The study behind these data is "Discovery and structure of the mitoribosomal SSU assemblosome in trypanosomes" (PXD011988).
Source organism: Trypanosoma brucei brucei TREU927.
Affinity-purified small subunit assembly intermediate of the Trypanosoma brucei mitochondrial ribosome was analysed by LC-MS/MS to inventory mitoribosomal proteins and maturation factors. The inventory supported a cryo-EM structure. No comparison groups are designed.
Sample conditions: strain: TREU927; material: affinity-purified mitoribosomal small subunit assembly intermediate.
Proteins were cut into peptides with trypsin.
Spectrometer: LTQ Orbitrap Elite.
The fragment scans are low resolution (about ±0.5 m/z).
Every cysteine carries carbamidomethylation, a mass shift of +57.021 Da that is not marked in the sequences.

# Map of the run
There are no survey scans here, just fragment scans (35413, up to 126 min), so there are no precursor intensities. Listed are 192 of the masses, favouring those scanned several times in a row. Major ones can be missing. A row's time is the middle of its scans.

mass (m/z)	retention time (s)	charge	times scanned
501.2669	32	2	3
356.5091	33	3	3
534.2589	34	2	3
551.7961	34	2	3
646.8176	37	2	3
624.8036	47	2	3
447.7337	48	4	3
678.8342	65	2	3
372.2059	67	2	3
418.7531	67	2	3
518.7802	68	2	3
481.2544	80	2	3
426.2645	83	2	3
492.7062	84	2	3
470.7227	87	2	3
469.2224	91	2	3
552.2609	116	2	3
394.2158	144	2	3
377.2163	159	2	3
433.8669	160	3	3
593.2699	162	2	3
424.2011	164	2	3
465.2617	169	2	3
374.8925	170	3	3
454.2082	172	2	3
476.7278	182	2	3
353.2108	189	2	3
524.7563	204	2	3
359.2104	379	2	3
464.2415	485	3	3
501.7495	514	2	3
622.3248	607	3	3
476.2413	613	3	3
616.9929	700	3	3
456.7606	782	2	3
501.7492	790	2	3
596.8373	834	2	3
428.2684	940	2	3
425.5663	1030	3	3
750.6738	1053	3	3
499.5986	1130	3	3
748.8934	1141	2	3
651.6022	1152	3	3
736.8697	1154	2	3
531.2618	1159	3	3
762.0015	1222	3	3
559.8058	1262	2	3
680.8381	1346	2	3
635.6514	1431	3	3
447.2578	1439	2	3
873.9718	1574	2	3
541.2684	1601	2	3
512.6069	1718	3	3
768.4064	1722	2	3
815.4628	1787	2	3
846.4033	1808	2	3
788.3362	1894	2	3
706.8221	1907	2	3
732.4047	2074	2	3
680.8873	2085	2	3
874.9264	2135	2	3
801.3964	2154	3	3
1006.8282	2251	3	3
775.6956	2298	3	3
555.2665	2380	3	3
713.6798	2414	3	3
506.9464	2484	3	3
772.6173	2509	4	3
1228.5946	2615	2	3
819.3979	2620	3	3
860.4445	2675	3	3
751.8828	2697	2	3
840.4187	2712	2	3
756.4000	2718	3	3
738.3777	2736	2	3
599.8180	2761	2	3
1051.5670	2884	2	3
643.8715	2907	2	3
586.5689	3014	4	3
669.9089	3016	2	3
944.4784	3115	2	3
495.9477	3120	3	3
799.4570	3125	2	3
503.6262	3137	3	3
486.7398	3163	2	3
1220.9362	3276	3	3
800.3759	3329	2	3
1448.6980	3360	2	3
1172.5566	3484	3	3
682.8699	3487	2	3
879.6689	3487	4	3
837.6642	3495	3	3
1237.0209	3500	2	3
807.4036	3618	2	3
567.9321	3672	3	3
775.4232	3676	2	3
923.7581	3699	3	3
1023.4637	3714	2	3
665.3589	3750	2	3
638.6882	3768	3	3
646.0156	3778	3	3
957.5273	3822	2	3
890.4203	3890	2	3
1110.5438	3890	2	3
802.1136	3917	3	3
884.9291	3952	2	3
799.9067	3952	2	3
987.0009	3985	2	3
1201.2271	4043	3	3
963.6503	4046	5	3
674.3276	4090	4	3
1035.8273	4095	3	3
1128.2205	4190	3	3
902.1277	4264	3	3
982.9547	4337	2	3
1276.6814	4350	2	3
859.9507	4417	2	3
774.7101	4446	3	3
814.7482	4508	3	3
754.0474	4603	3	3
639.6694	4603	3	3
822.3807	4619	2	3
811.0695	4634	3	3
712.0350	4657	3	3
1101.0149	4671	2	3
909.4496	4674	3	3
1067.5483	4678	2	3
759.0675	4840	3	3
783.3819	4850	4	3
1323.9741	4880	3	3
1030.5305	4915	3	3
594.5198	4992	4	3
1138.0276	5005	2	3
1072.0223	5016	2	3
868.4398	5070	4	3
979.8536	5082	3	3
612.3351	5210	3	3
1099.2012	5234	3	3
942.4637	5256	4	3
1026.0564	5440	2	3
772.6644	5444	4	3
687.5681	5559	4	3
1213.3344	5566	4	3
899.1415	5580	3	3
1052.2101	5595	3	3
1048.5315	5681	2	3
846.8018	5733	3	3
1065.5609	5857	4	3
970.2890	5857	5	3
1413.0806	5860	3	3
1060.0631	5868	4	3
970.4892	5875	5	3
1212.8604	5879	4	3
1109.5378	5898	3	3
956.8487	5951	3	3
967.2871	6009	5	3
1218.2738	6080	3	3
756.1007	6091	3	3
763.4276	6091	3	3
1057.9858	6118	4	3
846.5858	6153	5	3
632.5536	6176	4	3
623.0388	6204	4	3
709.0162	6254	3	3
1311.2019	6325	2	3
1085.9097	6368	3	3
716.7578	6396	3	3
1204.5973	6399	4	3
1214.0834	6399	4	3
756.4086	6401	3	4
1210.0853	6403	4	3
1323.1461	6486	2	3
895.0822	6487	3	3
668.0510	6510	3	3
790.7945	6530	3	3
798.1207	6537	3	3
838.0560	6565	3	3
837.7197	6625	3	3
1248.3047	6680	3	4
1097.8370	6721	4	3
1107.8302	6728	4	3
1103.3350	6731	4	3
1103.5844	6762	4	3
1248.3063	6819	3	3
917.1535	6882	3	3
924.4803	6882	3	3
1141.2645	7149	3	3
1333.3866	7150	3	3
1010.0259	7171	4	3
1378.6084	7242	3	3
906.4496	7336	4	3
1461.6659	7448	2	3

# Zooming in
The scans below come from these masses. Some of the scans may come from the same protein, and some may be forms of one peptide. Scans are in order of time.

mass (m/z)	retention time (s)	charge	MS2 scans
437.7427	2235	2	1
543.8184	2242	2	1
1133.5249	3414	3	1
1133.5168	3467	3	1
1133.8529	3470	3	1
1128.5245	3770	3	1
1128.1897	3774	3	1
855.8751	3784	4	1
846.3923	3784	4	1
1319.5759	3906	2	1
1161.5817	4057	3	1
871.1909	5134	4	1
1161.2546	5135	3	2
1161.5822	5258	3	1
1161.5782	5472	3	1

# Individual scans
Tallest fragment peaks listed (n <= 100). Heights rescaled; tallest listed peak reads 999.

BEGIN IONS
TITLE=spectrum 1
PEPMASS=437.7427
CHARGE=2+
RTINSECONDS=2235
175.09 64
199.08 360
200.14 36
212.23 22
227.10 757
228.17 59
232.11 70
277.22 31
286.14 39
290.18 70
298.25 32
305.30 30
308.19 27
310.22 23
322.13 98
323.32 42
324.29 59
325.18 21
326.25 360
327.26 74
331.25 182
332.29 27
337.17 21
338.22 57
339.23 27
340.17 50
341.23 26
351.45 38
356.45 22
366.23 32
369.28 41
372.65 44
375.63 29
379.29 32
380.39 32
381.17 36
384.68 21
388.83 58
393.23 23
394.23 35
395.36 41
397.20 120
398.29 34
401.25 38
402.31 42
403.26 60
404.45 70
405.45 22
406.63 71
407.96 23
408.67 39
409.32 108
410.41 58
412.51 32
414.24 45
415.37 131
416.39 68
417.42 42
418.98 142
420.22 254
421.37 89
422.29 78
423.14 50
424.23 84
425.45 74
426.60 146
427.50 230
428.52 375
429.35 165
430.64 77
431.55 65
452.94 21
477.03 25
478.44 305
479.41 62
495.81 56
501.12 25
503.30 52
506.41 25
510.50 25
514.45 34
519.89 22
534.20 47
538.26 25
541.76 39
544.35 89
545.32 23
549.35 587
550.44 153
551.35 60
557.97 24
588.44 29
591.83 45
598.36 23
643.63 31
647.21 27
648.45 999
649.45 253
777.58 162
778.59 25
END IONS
Shortlist: {"PEVAFVGR": "99%"}
Marked peaks: 175.09: y1+, 199.08: a2+, 227.10: b2+, 232.11: y2+, 298.25: a3+, 308.19: b3-H2O+, 326.25: b3+, 331.25: y3+, 379.29: b4-H2O+, 397.20: b4+, 398.29: b4+ 13C, 428.52: parent-H2O++, 478.44: y4+, 479.41: y4+ 13C, 544.35: b5+, 545.32: b5+ 13C, 549.35: y5+, 550.44: y5+ 13C, 648.45: y6+, 649.45: y6+ 13C, 777.58: y7+, 778.59: y7+ 13C

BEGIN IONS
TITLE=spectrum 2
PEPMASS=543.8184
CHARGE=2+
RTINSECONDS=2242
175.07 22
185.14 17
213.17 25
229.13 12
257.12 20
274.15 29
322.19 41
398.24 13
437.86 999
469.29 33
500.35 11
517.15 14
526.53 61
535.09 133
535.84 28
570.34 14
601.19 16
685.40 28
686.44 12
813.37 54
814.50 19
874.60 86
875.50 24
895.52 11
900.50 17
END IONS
Shortlist: {"LVPEVAFVGR": "60%", "none of these": "40%"}
Marked peaks: 175.07: y1+, 213.17: b2+, 437.86: y8++, 535.09: parent-H2O++, 874.60: y8+, 875.50: y8+ 13C

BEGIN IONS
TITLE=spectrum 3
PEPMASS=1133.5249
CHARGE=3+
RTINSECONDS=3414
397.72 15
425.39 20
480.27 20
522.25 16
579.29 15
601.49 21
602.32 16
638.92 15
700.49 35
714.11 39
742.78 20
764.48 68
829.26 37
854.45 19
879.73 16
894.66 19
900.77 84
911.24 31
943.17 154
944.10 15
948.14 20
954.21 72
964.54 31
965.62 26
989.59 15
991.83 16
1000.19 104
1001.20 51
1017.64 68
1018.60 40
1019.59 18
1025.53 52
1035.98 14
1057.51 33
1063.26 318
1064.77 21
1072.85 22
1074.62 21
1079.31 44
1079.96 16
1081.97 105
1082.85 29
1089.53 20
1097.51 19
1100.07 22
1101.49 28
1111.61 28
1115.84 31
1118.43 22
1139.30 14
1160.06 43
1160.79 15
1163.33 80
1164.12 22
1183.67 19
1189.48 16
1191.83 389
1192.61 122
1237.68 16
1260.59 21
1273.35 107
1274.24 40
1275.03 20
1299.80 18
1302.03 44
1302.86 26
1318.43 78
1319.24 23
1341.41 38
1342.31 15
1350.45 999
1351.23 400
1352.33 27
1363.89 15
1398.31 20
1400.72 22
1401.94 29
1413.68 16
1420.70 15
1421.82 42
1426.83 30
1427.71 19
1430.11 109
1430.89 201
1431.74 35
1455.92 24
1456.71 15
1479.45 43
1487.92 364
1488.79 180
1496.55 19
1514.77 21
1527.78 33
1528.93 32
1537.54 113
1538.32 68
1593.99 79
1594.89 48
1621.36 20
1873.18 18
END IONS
Shortlist: {"IVLVDCPGYGYYNPMETPHLDAENAVASM[Oxidation]R": "99%"}
Marked peaks: 480.27: y4+, 700.49: b6+, 714.11: y13++, 764.48: y7+, 829.26: y15++, 900.77: y24+++, 943.17: y17++, 964.54: y9+, 1000.19: y18++, 1017.64: b9+, 1018.60: b9+ 13C, 1063.26: y28+++, 1074.62: b10+, 1081.97: y19++, 1163.33: y20++, 1191.83: y21++, 1273.35: y22++, 1318.43: b23++, 1350.45: y24++, 1400.72: b12+, 1426.83: y13+, 1427.71: y13+ 13C, 1430.11: y25++, 1487.92: y26++, 1514.77: b13+, 1527.78: y14+, 1528.93: y14+ 13C, 1537.54: y27++

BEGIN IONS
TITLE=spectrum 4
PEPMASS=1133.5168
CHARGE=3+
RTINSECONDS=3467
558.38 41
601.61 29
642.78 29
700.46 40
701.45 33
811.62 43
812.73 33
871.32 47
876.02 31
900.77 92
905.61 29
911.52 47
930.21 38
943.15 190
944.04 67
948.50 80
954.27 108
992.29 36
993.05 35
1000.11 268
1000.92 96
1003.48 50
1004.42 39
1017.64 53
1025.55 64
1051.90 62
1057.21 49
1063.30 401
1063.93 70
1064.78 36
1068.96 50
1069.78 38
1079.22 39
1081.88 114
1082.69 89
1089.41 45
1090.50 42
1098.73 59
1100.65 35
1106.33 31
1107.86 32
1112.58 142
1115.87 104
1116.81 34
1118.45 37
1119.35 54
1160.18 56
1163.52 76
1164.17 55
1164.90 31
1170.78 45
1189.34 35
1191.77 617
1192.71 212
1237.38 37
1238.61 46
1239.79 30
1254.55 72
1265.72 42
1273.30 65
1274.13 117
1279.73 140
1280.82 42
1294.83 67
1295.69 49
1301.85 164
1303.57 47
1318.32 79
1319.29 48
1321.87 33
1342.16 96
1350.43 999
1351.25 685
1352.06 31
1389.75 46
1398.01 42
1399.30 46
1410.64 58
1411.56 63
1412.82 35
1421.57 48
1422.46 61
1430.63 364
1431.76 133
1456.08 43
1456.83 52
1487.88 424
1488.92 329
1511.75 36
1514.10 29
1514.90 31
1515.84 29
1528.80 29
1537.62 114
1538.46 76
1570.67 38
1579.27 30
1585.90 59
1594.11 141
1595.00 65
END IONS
The same precursor as scan 3. A modification may sit on another residue here, which would move the fragments between the two sites. Shared peaks include scan 3's y17++, y18++, y19++, y21++, y24++, y24+++, y26++ and y27++.
Shortlist: {"IVLVDCPGYGYYNPM[Oxidation]ETPHLDAENAVASMR": "85%", "IVLVDCPGYGYYNPMETPHLDAENAVASM[Oxidation]R": "5%"}
Marked peaks, assuming the first: 700.46: b6+, 900.77: y24+++, 943.15: y17++, 948.50: y9+, 1000.11: y18++, 1017.64: b9+, 1063.30: y10+, 1081.88: y19++, 1191.77: y21++, 1301.85: y23++, 1350.43: y24++, 1410.64: y13+, 1411.56: y13+ 13C, 1487.88: y26++, 1511.75: y14+, 1537.62: y27++, 1594.11: y28++

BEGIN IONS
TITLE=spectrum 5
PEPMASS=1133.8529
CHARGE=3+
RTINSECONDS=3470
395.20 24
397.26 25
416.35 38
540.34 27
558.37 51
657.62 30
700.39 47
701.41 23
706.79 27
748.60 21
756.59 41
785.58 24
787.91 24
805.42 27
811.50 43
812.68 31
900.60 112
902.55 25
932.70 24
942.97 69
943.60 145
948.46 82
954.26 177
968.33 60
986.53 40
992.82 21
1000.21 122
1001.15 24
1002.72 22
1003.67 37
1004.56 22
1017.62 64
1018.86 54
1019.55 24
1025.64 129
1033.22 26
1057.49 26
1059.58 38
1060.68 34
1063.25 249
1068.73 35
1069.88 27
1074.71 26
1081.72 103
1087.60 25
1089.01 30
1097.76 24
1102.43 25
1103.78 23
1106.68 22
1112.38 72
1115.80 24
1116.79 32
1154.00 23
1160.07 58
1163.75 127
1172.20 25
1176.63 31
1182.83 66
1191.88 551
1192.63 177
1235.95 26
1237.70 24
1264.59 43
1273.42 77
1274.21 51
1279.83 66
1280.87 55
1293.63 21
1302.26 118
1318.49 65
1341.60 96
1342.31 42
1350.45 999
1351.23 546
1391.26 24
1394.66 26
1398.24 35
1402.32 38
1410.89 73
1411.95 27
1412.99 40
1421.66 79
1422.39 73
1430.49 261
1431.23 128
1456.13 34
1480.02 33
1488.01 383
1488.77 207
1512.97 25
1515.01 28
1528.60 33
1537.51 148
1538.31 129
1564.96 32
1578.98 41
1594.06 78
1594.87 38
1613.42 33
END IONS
Compared with scan 3, this peptide measures about 0.98 Da heavier. Recurring here: that scan's y18++, y19++, y20++, y21++, y24++, y25++, y26++ and y27++.
Shortlist: {"IVLVDCPGYGYYN[Deamidated]PM[Oxidation]ETPHLDAENAVASMR": "55%", "none of these": "45%"}
Marked peaks: 540.34: b5+, 700.39: b6+, 701.41: b6+ 13C, 942.97: y17++, 948.46: y9+, 954.26: y25+++, 1000.21: y18++, 1017.62: b9+, 1025.64: y27+++, 1063.25: y28+++ or y10+, 1081.72: y19++, 1163.75: y20++, 1176.63: y11+, 1191.88: y21++, 1237.70: b11+, 1302.26: y23++, 1341.60: y24-H2O++, 1350.45: y24++, 1430.49: y25++, 1488.01: y26++, 1537.51: y27++

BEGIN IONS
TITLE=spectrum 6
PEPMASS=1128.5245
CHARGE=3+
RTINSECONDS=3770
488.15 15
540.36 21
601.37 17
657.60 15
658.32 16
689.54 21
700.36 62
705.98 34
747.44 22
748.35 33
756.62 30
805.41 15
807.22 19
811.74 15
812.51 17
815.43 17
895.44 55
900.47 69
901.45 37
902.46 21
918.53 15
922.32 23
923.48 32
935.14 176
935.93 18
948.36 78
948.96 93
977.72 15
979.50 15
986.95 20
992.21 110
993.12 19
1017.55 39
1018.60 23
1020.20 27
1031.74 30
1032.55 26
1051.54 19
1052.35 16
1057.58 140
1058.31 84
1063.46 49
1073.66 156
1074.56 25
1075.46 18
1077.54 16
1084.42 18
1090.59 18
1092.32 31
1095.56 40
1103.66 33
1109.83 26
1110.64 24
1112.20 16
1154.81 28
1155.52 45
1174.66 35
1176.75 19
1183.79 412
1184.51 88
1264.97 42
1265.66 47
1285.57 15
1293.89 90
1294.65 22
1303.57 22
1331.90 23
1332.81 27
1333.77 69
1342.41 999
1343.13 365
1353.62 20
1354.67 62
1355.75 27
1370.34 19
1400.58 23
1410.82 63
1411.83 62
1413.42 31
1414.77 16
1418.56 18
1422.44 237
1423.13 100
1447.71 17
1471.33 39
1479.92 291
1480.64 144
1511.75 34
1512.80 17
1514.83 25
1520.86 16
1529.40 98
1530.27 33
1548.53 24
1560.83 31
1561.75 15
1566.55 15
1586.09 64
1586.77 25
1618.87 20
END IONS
Shortlist: {"IVLVDCPGYGYYNPMETPHLDAENAVASMR with an M+1 precursor": "90%", "IVLVDCPGYGYYN[Deamidated]PMETPHLDAENAVASMR": "5%"}
Marked peaks, assuming the first: 540.36: b5+, 700.36: b6+, 748.35: y7+, 935.14: y17++, 948.36: y9+, 992.21: y18++, 1017.55: b9+, 1018.60: b9+ 13C, 1057.58: y28+++ or b10-NH3+, 1063.46: y10+, 1073.66: y19++, 1183.79: y21++, 1264.97: y22++, 1293.89: y23++, 1342.41: y24++, 1400.58: b12+, 1422.44: y25++, 1479.92: y26++, 1511.75: y14+, 1512.80: y14+ 13C, 1514.83: b13+, 1529.40: y27++

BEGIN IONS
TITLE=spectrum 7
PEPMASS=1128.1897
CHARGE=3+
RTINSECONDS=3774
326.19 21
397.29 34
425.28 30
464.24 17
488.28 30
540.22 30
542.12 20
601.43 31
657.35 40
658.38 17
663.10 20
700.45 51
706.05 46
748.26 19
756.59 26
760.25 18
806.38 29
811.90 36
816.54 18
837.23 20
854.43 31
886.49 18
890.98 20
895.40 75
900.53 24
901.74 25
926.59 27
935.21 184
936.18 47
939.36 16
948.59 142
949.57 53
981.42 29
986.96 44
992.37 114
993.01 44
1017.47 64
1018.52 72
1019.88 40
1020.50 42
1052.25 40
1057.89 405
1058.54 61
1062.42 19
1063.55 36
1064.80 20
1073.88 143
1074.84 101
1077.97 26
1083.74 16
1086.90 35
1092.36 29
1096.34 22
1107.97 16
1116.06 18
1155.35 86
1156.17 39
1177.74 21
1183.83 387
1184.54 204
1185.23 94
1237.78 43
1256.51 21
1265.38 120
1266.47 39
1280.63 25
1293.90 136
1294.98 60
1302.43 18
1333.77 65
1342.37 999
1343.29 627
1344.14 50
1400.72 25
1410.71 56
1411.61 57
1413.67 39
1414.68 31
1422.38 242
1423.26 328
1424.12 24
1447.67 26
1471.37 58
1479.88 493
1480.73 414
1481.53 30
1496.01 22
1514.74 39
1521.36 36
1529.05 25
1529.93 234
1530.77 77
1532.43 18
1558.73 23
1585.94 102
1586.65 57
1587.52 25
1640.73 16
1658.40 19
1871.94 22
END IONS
Relative to scan 4, this peptide measures about 15.98 Da lighter. Recurring here: scan 4's b6+, b9+, y9+ and y10+. Moved by the same mass, divided by the ion's charge: that scan's y17++ to 935.21, y18++ to 992.37, y19++ to 1073.88, y21++ to 1183.83, y23++ to 1293.90.
Shortlist: {"IVLVDCPGYGYYNPMETPHLDAENAVASMR": "99%"}
Marked peaks: 326.19: b3+, 425.28: b4+, 700.45: b6+, 706.05: y13++, 756.59: y14++, 854.43: b8+, 935.21: y17++, 948.59: y9+, 949.57: y9+ 13C, 992.37: y18++, 1017.47: b9+, 1057.89: y28+++, 1063.55: y10+, 1073.88: y19++, 1155.35: y20++, 1183.83: y21++, 1237.78: b11+, 1265.38: y22++, 1293.90: y23++, 1342.37: y24++, 1400.72: b12+, 1422.38: y25++, 1479.88: y26++, 1496.01: b27++, 1514.74: b13+, 1585.94: y28++, 1871.94: b16+

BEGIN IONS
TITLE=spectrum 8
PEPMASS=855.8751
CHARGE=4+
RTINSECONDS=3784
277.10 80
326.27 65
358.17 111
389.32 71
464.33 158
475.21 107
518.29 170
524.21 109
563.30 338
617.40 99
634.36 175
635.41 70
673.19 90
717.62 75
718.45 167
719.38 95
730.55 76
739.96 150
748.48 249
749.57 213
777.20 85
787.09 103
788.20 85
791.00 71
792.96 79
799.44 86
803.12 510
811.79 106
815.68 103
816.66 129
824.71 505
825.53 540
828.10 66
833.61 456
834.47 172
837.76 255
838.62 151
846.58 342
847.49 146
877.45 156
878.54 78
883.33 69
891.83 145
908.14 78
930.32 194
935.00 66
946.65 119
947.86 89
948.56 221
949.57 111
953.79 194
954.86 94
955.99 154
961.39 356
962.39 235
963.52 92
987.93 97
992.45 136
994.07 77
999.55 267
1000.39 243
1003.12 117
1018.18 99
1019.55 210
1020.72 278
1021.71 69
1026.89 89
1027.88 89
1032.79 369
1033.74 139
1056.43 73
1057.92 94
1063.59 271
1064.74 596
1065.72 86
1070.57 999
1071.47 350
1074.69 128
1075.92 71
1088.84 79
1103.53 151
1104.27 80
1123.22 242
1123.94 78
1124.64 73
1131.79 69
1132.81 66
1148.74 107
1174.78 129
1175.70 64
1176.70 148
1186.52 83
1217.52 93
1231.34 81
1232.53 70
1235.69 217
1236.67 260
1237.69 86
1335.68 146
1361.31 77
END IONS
Shortlist: unidentified

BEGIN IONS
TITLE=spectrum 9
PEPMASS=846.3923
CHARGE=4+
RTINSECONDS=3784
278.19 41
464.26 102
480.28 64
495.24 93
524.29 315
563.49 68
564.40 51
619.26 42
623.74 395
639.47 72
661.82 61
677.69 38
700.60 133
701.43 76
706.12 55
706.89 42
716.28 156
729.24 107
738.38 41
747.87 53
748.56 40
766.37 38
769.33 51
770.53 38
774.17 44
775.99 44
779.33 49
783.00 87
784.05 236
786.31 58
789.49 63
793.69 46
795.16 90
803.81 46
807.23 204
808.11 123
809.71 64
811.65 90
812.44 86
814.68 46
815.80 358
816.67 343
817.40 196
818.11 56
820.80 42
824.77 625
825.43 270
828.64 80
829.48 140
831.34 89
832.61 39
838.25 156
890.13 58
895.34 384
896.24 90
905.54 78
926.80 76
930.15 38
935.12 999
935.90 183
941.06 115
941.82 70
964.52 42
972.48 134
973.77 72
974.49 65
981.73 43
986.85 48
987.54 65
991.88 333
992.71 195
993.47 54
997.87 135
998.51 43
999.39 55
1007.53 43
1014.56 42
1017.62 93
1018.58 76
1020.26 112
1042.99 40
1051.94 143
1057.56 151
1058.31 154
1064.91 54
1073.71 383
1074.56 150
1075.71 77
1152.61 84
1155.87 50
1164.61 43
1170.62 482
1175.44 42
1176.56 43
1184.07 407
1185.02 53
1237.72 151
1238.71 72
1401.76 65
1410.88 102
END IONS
The same neutral mass as scan 7, at another charge and at about the same time. The peaks in common include that scan's b9+, b11+, y17++, y18++ and y19++.
Shortlist: {"IVLVDCPGYGYYNPMETPHLDAENAVASMR": "98%"}
Marked peaks: 464.26: y4+, 563.49: y5+, 623.74: y17+++, 716.28: y19+++, 748.56: y7+, 895.34: y24+++, 935.12: y17++, 991.88: y18++, 1017.62: b9+, 1018.58: b9+ 13C, 1057.56: y28+++ or b10-NH3+, 1073.71: y19++, 1176.56: y11+, 1237.72: b11+, 1238.71: b11+ 13C, 1410.88: b25++ or y13+

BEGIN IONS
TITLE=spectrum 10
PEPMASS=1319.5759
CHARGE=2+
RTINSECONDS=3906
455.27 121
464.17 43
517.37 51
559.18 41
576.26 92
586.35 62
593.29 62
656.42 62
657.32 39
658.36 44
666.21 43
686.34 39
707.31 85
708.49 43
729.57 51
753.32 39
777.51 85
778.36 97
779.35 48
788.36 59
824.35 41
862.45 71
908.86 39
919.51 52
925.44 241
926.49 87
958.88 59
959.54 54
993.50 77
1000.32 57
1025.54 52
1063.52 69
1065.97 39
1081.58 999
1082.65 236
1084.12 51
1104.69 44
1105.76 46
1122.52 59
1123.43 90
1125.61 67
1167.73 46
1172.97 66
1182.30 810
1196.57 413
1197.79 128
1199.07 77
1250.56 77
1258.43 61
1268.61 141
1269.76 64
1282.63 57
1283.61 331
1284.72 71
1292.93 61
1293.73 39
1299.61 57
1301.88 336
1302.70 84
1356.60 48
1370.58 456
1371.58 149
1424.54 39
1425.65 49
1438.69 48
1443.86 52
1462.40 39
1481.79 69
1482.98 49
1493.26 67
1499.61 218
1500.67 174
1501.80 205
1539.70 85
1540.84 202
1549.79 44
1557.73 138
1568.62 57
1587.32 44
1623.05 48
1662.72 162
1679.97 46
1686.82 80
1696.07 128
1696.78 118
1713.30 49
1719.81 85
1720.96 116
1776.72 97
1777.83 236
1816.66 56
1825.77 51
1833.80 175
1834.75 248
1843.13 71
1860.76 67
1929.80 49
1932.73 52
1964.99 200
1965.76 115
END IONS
Shortlist: {"QFPVMAMGGGYESSN[Deamidated]GVFAMGESQR": "99%"}
Marked peaks: 455.27: b4-NH3+, 559.18: y5-NH3+, 576.26: y5+, 586.35: b5-NH3+, 656.42: b6-H2O+, 707.31: y6+, 708.49: y6+ 13C, 777.51: a7+, 778.36: y7+, 779.35: y7+ 13C, 788.36: b7-NH3+, 862.45: b8+, 919.51: b9+, 925.44: y8+, 926.49: y8+ 13C, 959.54: b10-NH3+, 1063.52: y10-H2O+, 1081.58: y10+, 1082.65: y10+ 13C, 1084.12: y21++, 1122.52: b11-NH3+, 1182.30: y23++, 1196.57: y11+, 1250.56: b12-H2O+, 1268.61: b12+, 1269.76: b12+ 13C, 1283.61: y12+, 1284.72: y12+ 13C, 1370.58: y13+, 1371.58: y13+ 13C, 1424.54: b14-H2O+, 1425.65: b14-NH3+, 1499.61: y14+, 1500.67: y14+ 13C, 1539.70: b15-H2O+, 1557.73: b15+, 1662.72: y15+, 1696.78: b17-NH3+, 1719.81: y16+, 1776.72: y17+, 1833.80: y18+, 1860.76: b18+, 1964.99: y19+

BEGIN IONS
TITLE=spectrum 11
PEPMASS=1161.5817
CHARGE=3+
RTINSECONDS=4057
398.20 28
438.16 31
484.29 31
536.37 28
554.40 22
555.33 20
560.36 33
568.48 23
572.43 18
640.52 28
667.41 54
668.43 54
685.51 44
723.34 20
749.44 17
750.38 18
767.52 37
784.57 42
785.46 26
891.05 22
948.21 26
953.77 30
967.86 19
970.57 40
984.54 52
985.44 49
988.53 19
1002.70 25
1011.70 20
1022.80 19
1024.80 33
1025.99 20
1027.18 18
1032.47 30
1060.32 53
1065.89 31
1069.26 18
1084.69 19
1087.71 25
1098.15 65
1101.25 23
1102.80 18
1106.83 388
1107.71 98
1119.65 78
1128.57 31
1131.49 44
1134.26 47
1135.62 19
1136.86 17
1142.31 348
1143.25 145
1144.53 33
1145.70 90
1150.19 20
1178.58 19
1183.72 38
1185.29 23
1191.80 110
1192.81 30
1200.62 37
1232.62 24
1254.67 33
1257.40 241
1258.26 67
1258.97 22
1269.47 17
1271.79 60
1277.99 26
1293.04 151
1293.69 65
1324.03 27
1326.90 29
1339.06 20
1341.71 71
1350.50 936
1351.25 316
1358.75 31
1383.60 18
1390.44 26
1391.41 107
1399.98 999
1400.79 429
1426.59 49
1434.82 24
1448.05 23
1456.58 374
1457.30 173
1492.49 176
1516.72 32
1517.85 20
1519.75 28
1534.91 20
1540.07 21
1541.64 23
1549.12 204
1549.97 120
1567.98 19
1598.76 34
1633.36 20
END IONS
Shortlist: {"SSLVNAIVN[Deamidated]AMVAPYGHLQGTTSSVNFYNIADK": "90%"}
Marked peaks: 484.29: b5-NH3+, 560.36: y5+, 667.41: b7-H2O+, 685.51: b7+, 723.34: y6+, 784.57: b8+, 785.46: b8+ 13C, 948.21: y17++, 970.57: b10+, 984.54: y8+, 1106.83: y20++, 1142.31: y21++, 1191.80: y22++ or b24-H2O++, 1254.67: b13-NH3+, 1257.40: y23++ or y11+, 1271.79: b13+, 1293.04: y24++, 1350.50: y25++, 1358.75: y12+, 1399.98: y26++, 1456.58: y27++, 1516.72: y14+, 1517.85: y14+ 13C, 1549.12: y29++

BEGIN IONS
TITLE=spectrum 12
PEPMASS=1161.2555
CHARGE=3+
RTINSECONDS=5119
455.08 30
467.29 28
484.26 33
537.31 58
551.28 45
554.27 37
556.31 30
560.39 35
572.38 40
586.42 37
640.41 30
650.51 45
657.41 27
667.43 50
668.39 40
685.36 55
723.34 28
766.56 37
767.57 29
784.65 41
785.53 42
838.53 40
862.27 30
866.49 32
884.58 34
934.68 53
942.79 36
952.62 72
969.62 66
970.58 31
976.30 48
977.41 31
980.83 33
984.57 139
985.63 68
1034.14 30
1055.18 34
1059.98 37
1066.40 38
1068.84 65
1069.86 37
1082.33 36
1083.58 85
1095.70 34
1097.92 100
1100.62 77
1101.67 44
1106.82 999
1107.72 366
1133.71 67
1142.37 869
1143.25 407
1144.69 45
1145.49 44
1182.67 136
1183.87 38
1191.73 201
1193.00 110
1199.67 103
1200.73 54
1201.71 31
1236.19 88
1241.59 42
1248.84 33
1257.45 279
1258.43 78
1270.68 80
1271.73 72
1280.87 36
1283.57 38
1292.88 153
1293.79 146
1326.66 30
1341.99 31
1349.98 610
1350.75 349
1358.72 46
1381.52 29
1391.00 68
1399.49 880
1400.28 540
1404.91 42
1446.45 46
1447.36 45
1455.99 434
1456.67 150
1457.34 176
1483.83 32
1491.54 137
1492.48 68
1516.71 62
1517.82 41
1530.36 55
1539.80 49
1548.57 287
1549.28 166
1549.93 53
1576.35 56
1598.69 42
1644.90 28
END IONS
Relative to scan 11, the neutral mass is about 0.98 Da lighter. Shared peaks include scan 11's y6+, y8+, y12+, y14+, y20++, y21++, y24++ and y26++.
Shortlist: {"SSLVNAIVNAMVAPYGHLQGTTSSVNFYNIADK": "99%"}
Marked peaks: 554.27: b6-H2O+, 560.39: y5+, 572.38: b6+, 667.43: b7-H2O+, 685.36: b7+, 723.34: y6+, 969.62: b10+, 970.58: b10+ 13C, 984.57: y8+, 985.63: y8+ 13C, 1083.58: y9+, 1100.62: b11+, 1101.67: b11+ 13C, 1106.82: y20++, 1142.37: y21++, 1182.67: b12-NH3+ or y22-H2O++, 1199.67: b12+, 1200.73: b12+ 13C, 1257.45: y23++ or y11+, 1270.68: b13+, 1271.73: b13+ 13C, 1292.88: y24++, 1349.98: y25++, 1358.72: y12+, 1399.49: y26++, 1455.99: y27++, 1491.54: y28++, 1516.71: y14+, 1517.82: y14+ 13C, 1548.57: y29++, 1644.90: y15+

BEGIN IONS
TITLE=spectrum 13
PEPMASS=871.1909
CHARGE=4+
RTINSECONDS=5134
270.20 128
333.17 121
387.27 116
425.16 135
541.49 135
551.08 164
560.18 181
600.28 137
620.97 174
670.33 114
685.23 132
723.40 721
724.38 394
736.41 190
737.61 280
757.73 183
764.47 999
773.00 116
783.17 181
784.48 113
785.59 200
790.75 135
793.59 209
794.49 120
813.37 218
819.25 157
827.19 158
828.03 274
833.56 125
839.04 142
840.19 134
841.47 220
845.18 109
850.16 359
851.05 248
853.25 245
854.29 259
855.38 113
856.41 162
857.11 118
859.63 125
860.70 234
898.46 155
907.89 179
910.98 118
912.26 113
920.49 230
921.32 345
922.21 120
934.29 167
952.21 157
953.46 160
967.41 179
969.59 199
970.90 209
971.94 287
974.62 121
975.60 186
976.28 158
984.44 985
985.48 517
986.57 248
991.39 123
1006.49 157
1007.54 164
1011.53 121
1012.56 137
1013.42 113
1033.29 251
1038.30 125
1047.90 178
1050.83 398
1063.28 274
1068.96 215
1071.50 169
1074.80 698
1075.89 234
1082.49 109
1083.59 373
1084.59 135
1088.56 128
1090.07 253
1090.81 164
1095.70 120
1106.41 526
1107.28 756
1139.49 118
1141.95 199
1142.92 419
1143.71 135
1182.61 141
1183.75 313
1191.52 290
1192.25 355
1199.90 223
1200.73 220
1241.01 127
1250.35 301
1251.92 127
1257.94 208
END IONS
The same neutral mass as scan 12, in a different charge state and at about the same time. Recurring here: scan 12's b10+, y5+, y6+, y8+, y9+ and y20++.
Shortlist: {"SSLVNAIVNAMVAPYGHLQGTTSSVNFYNIADK": "99%"}
Marked peaks: 270.20: b3-H2O+, 333.17: y3+, 387.27: b4+, 560.18: y5+, 723.40: y6+, 724.38: y6+ 13C, 784.48: b8+, 898.46: b9+, 969.59: b10+, 984.44: y8+, 985.48: y8+ 13C, 1083.59: y9+, 1084.59: y9+ 13C, 1106.41: y20++, 1182.61: b12-NH3+ or y22-H2O++

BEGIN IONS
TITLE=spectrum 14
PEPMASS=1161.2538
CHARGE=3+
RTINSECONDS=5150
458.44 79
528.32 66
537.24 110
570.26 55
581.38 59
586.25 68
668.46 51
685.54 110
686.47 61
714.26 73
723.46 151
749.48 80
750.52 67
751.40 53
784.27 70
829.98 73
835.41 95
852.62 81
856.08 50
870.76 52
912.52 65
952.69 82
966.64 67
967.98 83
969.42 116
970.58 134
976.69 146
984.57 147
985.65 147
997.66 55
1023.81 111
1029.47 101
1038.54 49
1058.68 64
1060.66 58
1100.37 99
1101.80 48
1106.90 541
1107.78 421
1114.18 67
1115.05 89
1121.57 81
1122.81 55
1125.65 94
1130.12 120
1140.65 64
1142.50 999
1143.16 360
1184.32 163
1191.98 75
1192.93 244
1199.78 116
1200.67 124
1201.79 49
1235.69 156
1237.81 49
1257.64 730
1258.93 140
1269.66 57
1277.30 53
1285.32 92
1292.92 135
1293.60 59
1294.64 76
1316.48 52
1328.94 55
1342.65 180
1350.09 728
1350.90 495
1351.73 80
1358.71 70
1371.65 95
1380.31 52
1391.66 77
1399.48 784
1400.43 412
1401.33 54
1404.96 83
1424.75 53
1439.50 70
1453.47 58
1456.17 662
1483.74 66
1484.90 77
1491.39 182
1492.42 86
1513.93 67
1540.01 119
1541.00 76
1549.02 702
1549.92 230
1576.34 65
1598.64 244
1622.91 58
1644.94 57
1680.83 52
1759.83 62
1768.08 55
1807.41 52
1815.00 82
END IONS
The same neutral mass as scan 13, in a different charge state and at about the same time. Shared peaks include scan 13's b10+, y6+, y8+ and y20++.
Shortlist: {"SSLVNAIVNAMVAPYGHLQGTTSSVNFYNIADK": "99%"}
Marked peaks: 668.46: b7-NH3+, 685.54: b7+, 686.47: b7+ 13C, 723.46: y6+, 852.62: y7-H2O+, 952.69: b10-NH3+, 969.42: b10+, 976.69: y18++, 984.57: y8+, 1106.90: y20++, 1142.50: y21++, 1199.78: b12+, 1257.64: y11+, 1292.92: y24++, 1350.09: y25++, 1358.71: y12+, 1371.65: b27-H2O++ or b27-NH3++, 1380.31: b27++, 1399.48: y26++, 1456.17: y27++, 1491.39: y28++, 1513.93: b15-NH3+, 1644.94: y15+

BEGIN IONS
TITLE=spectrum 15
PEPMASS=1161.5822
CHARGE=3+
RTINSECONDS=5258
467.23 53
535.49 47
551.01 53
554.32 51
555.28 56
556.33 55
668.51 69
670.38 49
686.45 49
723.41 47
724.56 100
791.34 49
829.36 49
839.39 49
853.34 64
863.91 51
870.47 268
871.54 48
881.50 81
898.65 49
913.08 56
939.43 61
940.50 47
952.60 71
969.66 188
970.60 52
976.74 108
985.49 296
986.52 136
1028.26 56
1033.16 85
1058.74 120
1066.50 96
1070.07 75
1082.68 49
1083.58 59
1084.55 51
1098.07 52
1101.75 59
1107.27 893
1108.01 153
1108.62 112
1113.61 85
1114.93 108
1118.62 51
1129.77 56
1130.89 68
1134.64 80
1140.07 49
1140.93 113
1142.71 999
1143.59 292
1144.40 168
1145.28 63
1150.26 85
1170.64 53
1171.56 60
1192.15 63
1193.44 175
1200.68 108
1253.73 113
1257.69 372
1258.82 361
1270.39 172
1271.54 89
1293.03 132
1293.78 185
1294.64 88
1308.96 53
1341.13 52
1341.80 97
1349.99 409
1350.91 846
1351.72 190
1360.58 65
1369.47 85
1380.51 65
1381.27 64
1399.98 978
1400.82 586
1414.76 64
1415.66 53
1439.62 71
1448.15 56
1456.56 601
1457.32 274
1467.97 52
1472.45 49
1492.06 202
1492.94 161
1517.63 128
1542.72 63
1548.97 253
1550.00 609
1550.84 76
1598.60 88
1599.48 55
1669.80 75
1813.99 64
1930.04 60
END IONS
Same precursor as scan 11, but 20 min later. A modification may sit on another residue here, which would move the fragments between the two sites. The peaks in common include scan 11's y6+, y20++, y21++, y24++, y26++, y27++ and y29++.
Shortlist: {"SSLVNAIVNAMVAPYGHLQGTTSSVN[Deamidated]FYNIADK": "85%", "SSLVNAIVNAMVAPYGHLQGTTSSVNFYN[Deamidated]IADK": "10%"}
Marked peaks, assuming the first: 554.32: b6-H2O+, 555.28: b6-NH3+, 723.41: y6+, 870.47: y7+, 871.54: y7+ 13C, 881.50: b9-NH3+, 898.65: b9+, 952.60: b10-NH3+, 969.66: b10+, 970.60: b10+ 13C, 985.49: y8+, 986.52: y8+ 13C, 1033.16: y29+++, 1058.74: y19++, 1066.50: y9-H2O+, 1082.68: b11-H2O+, 1083.58: b11-NH3+, 1107.27: y20++, 1142.71: y21++, 1171.56: y10+, 1192.15: y22++, 1253.73: b13-NH3+, 1257.69: y23++, 1293.03: y24++, 1349.99: y25++, 1399.98: y26++, 1456.56: y27++, 1492.06: y28++, 1517.63: y14+, 1548.97: y29++, 1598.60: y30++

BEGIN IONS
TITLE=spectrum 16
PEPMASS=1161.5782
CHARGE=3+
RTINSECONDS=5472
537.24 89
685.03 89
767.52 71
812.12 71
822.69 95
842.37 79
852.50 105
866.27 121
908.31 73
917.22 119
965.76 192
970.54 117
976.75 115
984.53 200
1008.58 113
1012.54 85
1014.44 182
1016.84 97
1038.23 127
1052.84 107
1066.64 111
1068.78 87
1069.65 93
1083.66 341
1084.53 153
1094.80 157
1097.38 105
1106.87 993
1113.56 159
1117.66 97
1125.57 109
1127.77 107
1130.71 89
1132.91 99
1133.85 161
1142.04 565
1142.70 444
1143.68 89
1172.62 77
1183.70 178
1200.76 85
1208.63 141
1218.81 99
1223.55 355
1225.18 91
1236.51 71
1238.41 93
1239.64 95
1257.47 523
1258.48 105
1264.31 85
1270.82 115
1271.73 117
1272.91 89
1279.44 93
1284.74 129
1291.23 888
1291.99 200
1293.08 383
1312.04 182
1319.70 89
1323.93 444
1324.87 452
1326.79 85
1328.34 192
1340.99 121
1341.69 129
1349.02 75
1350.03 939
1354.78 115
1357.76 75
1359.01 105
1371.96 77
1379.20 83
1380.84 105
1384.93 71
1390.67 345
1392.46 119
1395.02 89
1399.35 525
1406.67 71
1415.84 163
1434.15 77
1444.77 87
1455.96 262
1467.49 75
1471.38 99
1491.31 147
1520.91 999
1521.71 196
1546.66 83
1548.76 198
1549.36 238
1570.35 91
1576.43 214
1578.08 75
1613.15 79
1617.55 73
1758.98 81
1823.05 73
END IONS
Same precursor as scan 11, but 24 min later. A modification may sit on another residue here, which would move the fragments between the two sites. The peaks in common include that scan's b10+, b13+, y8+, y20++, y21++, y24++, y25++ and y29++.
Shortlist: {"SSLVN[Deamidated]AIVNAMVAPYGHLQGTTSSVNFYNIADK": "65%", "SSLVNAIVN[Deamidated]AMVAPYGHLQGTTSSVNFYNIADK": "25%"}
Marked peaks, assuming the first: 767.52: b8-H2O+, 852.50: y7-H2O+, 970.54: b10+, 976.75: y18++, 984.53: y8+, 1012.54: b20++, 1083.66: y9+, 1084.53: y9+ 13C, 1106.87: y20++, 1113.56: b22++, 1142.04: y21++, 1172.62: a12+, 1200.76: b12+ or b24++, 1239.64: y11-H2O+, 1257.47: y11+ or y23++, 1271.73: b13+, 1272.91: b13+ 13C, 1293.08: y24++, 1350.03: y25++, 1371.96: b27-H2O++, 1380.84: b27++, 1399.35: y26++, 1455.96: y27++, 1491.31: y28++, 1548.76: y29++

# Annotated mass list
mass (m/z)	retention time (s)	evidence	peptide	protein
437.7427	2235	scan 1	PEVAFVGR	Tb08.26A17.870
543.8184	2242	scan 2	LVPEVAFVGR (uncertain)	Tb08.26A17.870, if the peptide is right
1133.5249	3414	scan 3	IVLVDCPGYGYYNPMETPHLDAENAVASM[Oxidation]R	Tb08.26A17.870
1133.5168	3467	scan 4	IVLVDCPGYGYYNPM[Oxidation]ETPHLDAENAVASMR (site uncertain)	Tb08.26A17.870
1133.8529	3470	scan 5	IVLVDCPGYGYYN[Deamidated]PM[Oxidation]ETPHLDAENAVASMR (uncertain)	Tb08.26A17.870, if the peptide is right
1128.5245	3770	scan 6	IVLVDCPGYGYYNPMETPHLDAENAVASMR with an M+1 precursor	Tb08.26A17.870
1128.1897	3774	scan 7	IVLVDCPGYGYYNPMETPHLDAENAVASMR	Tb08.26A17.870
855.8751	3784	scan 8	unknown	-
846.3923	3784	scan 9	IVLVDCPGYGYYNPMETPHLDAENAVASMR	Tb08.26A17.870
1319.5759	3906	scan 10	QFPVMAMGGGYESSN[Deamidated]GVFAMGESQR	Tb08.26A17.870
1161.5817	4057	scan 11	SSLVNAIVN[Deamidated]AMVAPYGHLQGTTSSVNFYNIADK	Tb08.26A17.870
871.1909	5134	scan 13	SSLVNAIVNAMVAPYGHLQGTTSSVNFYNIADK	Tb08.26A17.870
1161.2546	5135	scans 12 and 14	SSLVNAIVNAMVAPYGHLQGTTSSVNFYNIADK	Tb08.26A17.870
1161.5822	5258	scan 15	SSLVNAIVNAMVAPYGHLQGTTSSVN[Deamidated]FYNIADK (site uncertain)	Tb08.26A17.870
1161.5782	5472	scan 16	SSLVN[Deamidated]AIVNAMVAPYGHLQGTTSSVNFYNIADK (site uncertain)	Tb08.26A17.870

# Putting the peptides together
- Scans 1, 3, 4, 6, 7, 9, 10, 11, 12, 13, 14, 15 and 16: 4 peptides of G domain-containing protein (Tb08.26A17.870, Q57XB3). These scans cover residues 220-244, 247-254 and 260-322 of its 477 residues. Scans 2 and 5 may belong here too.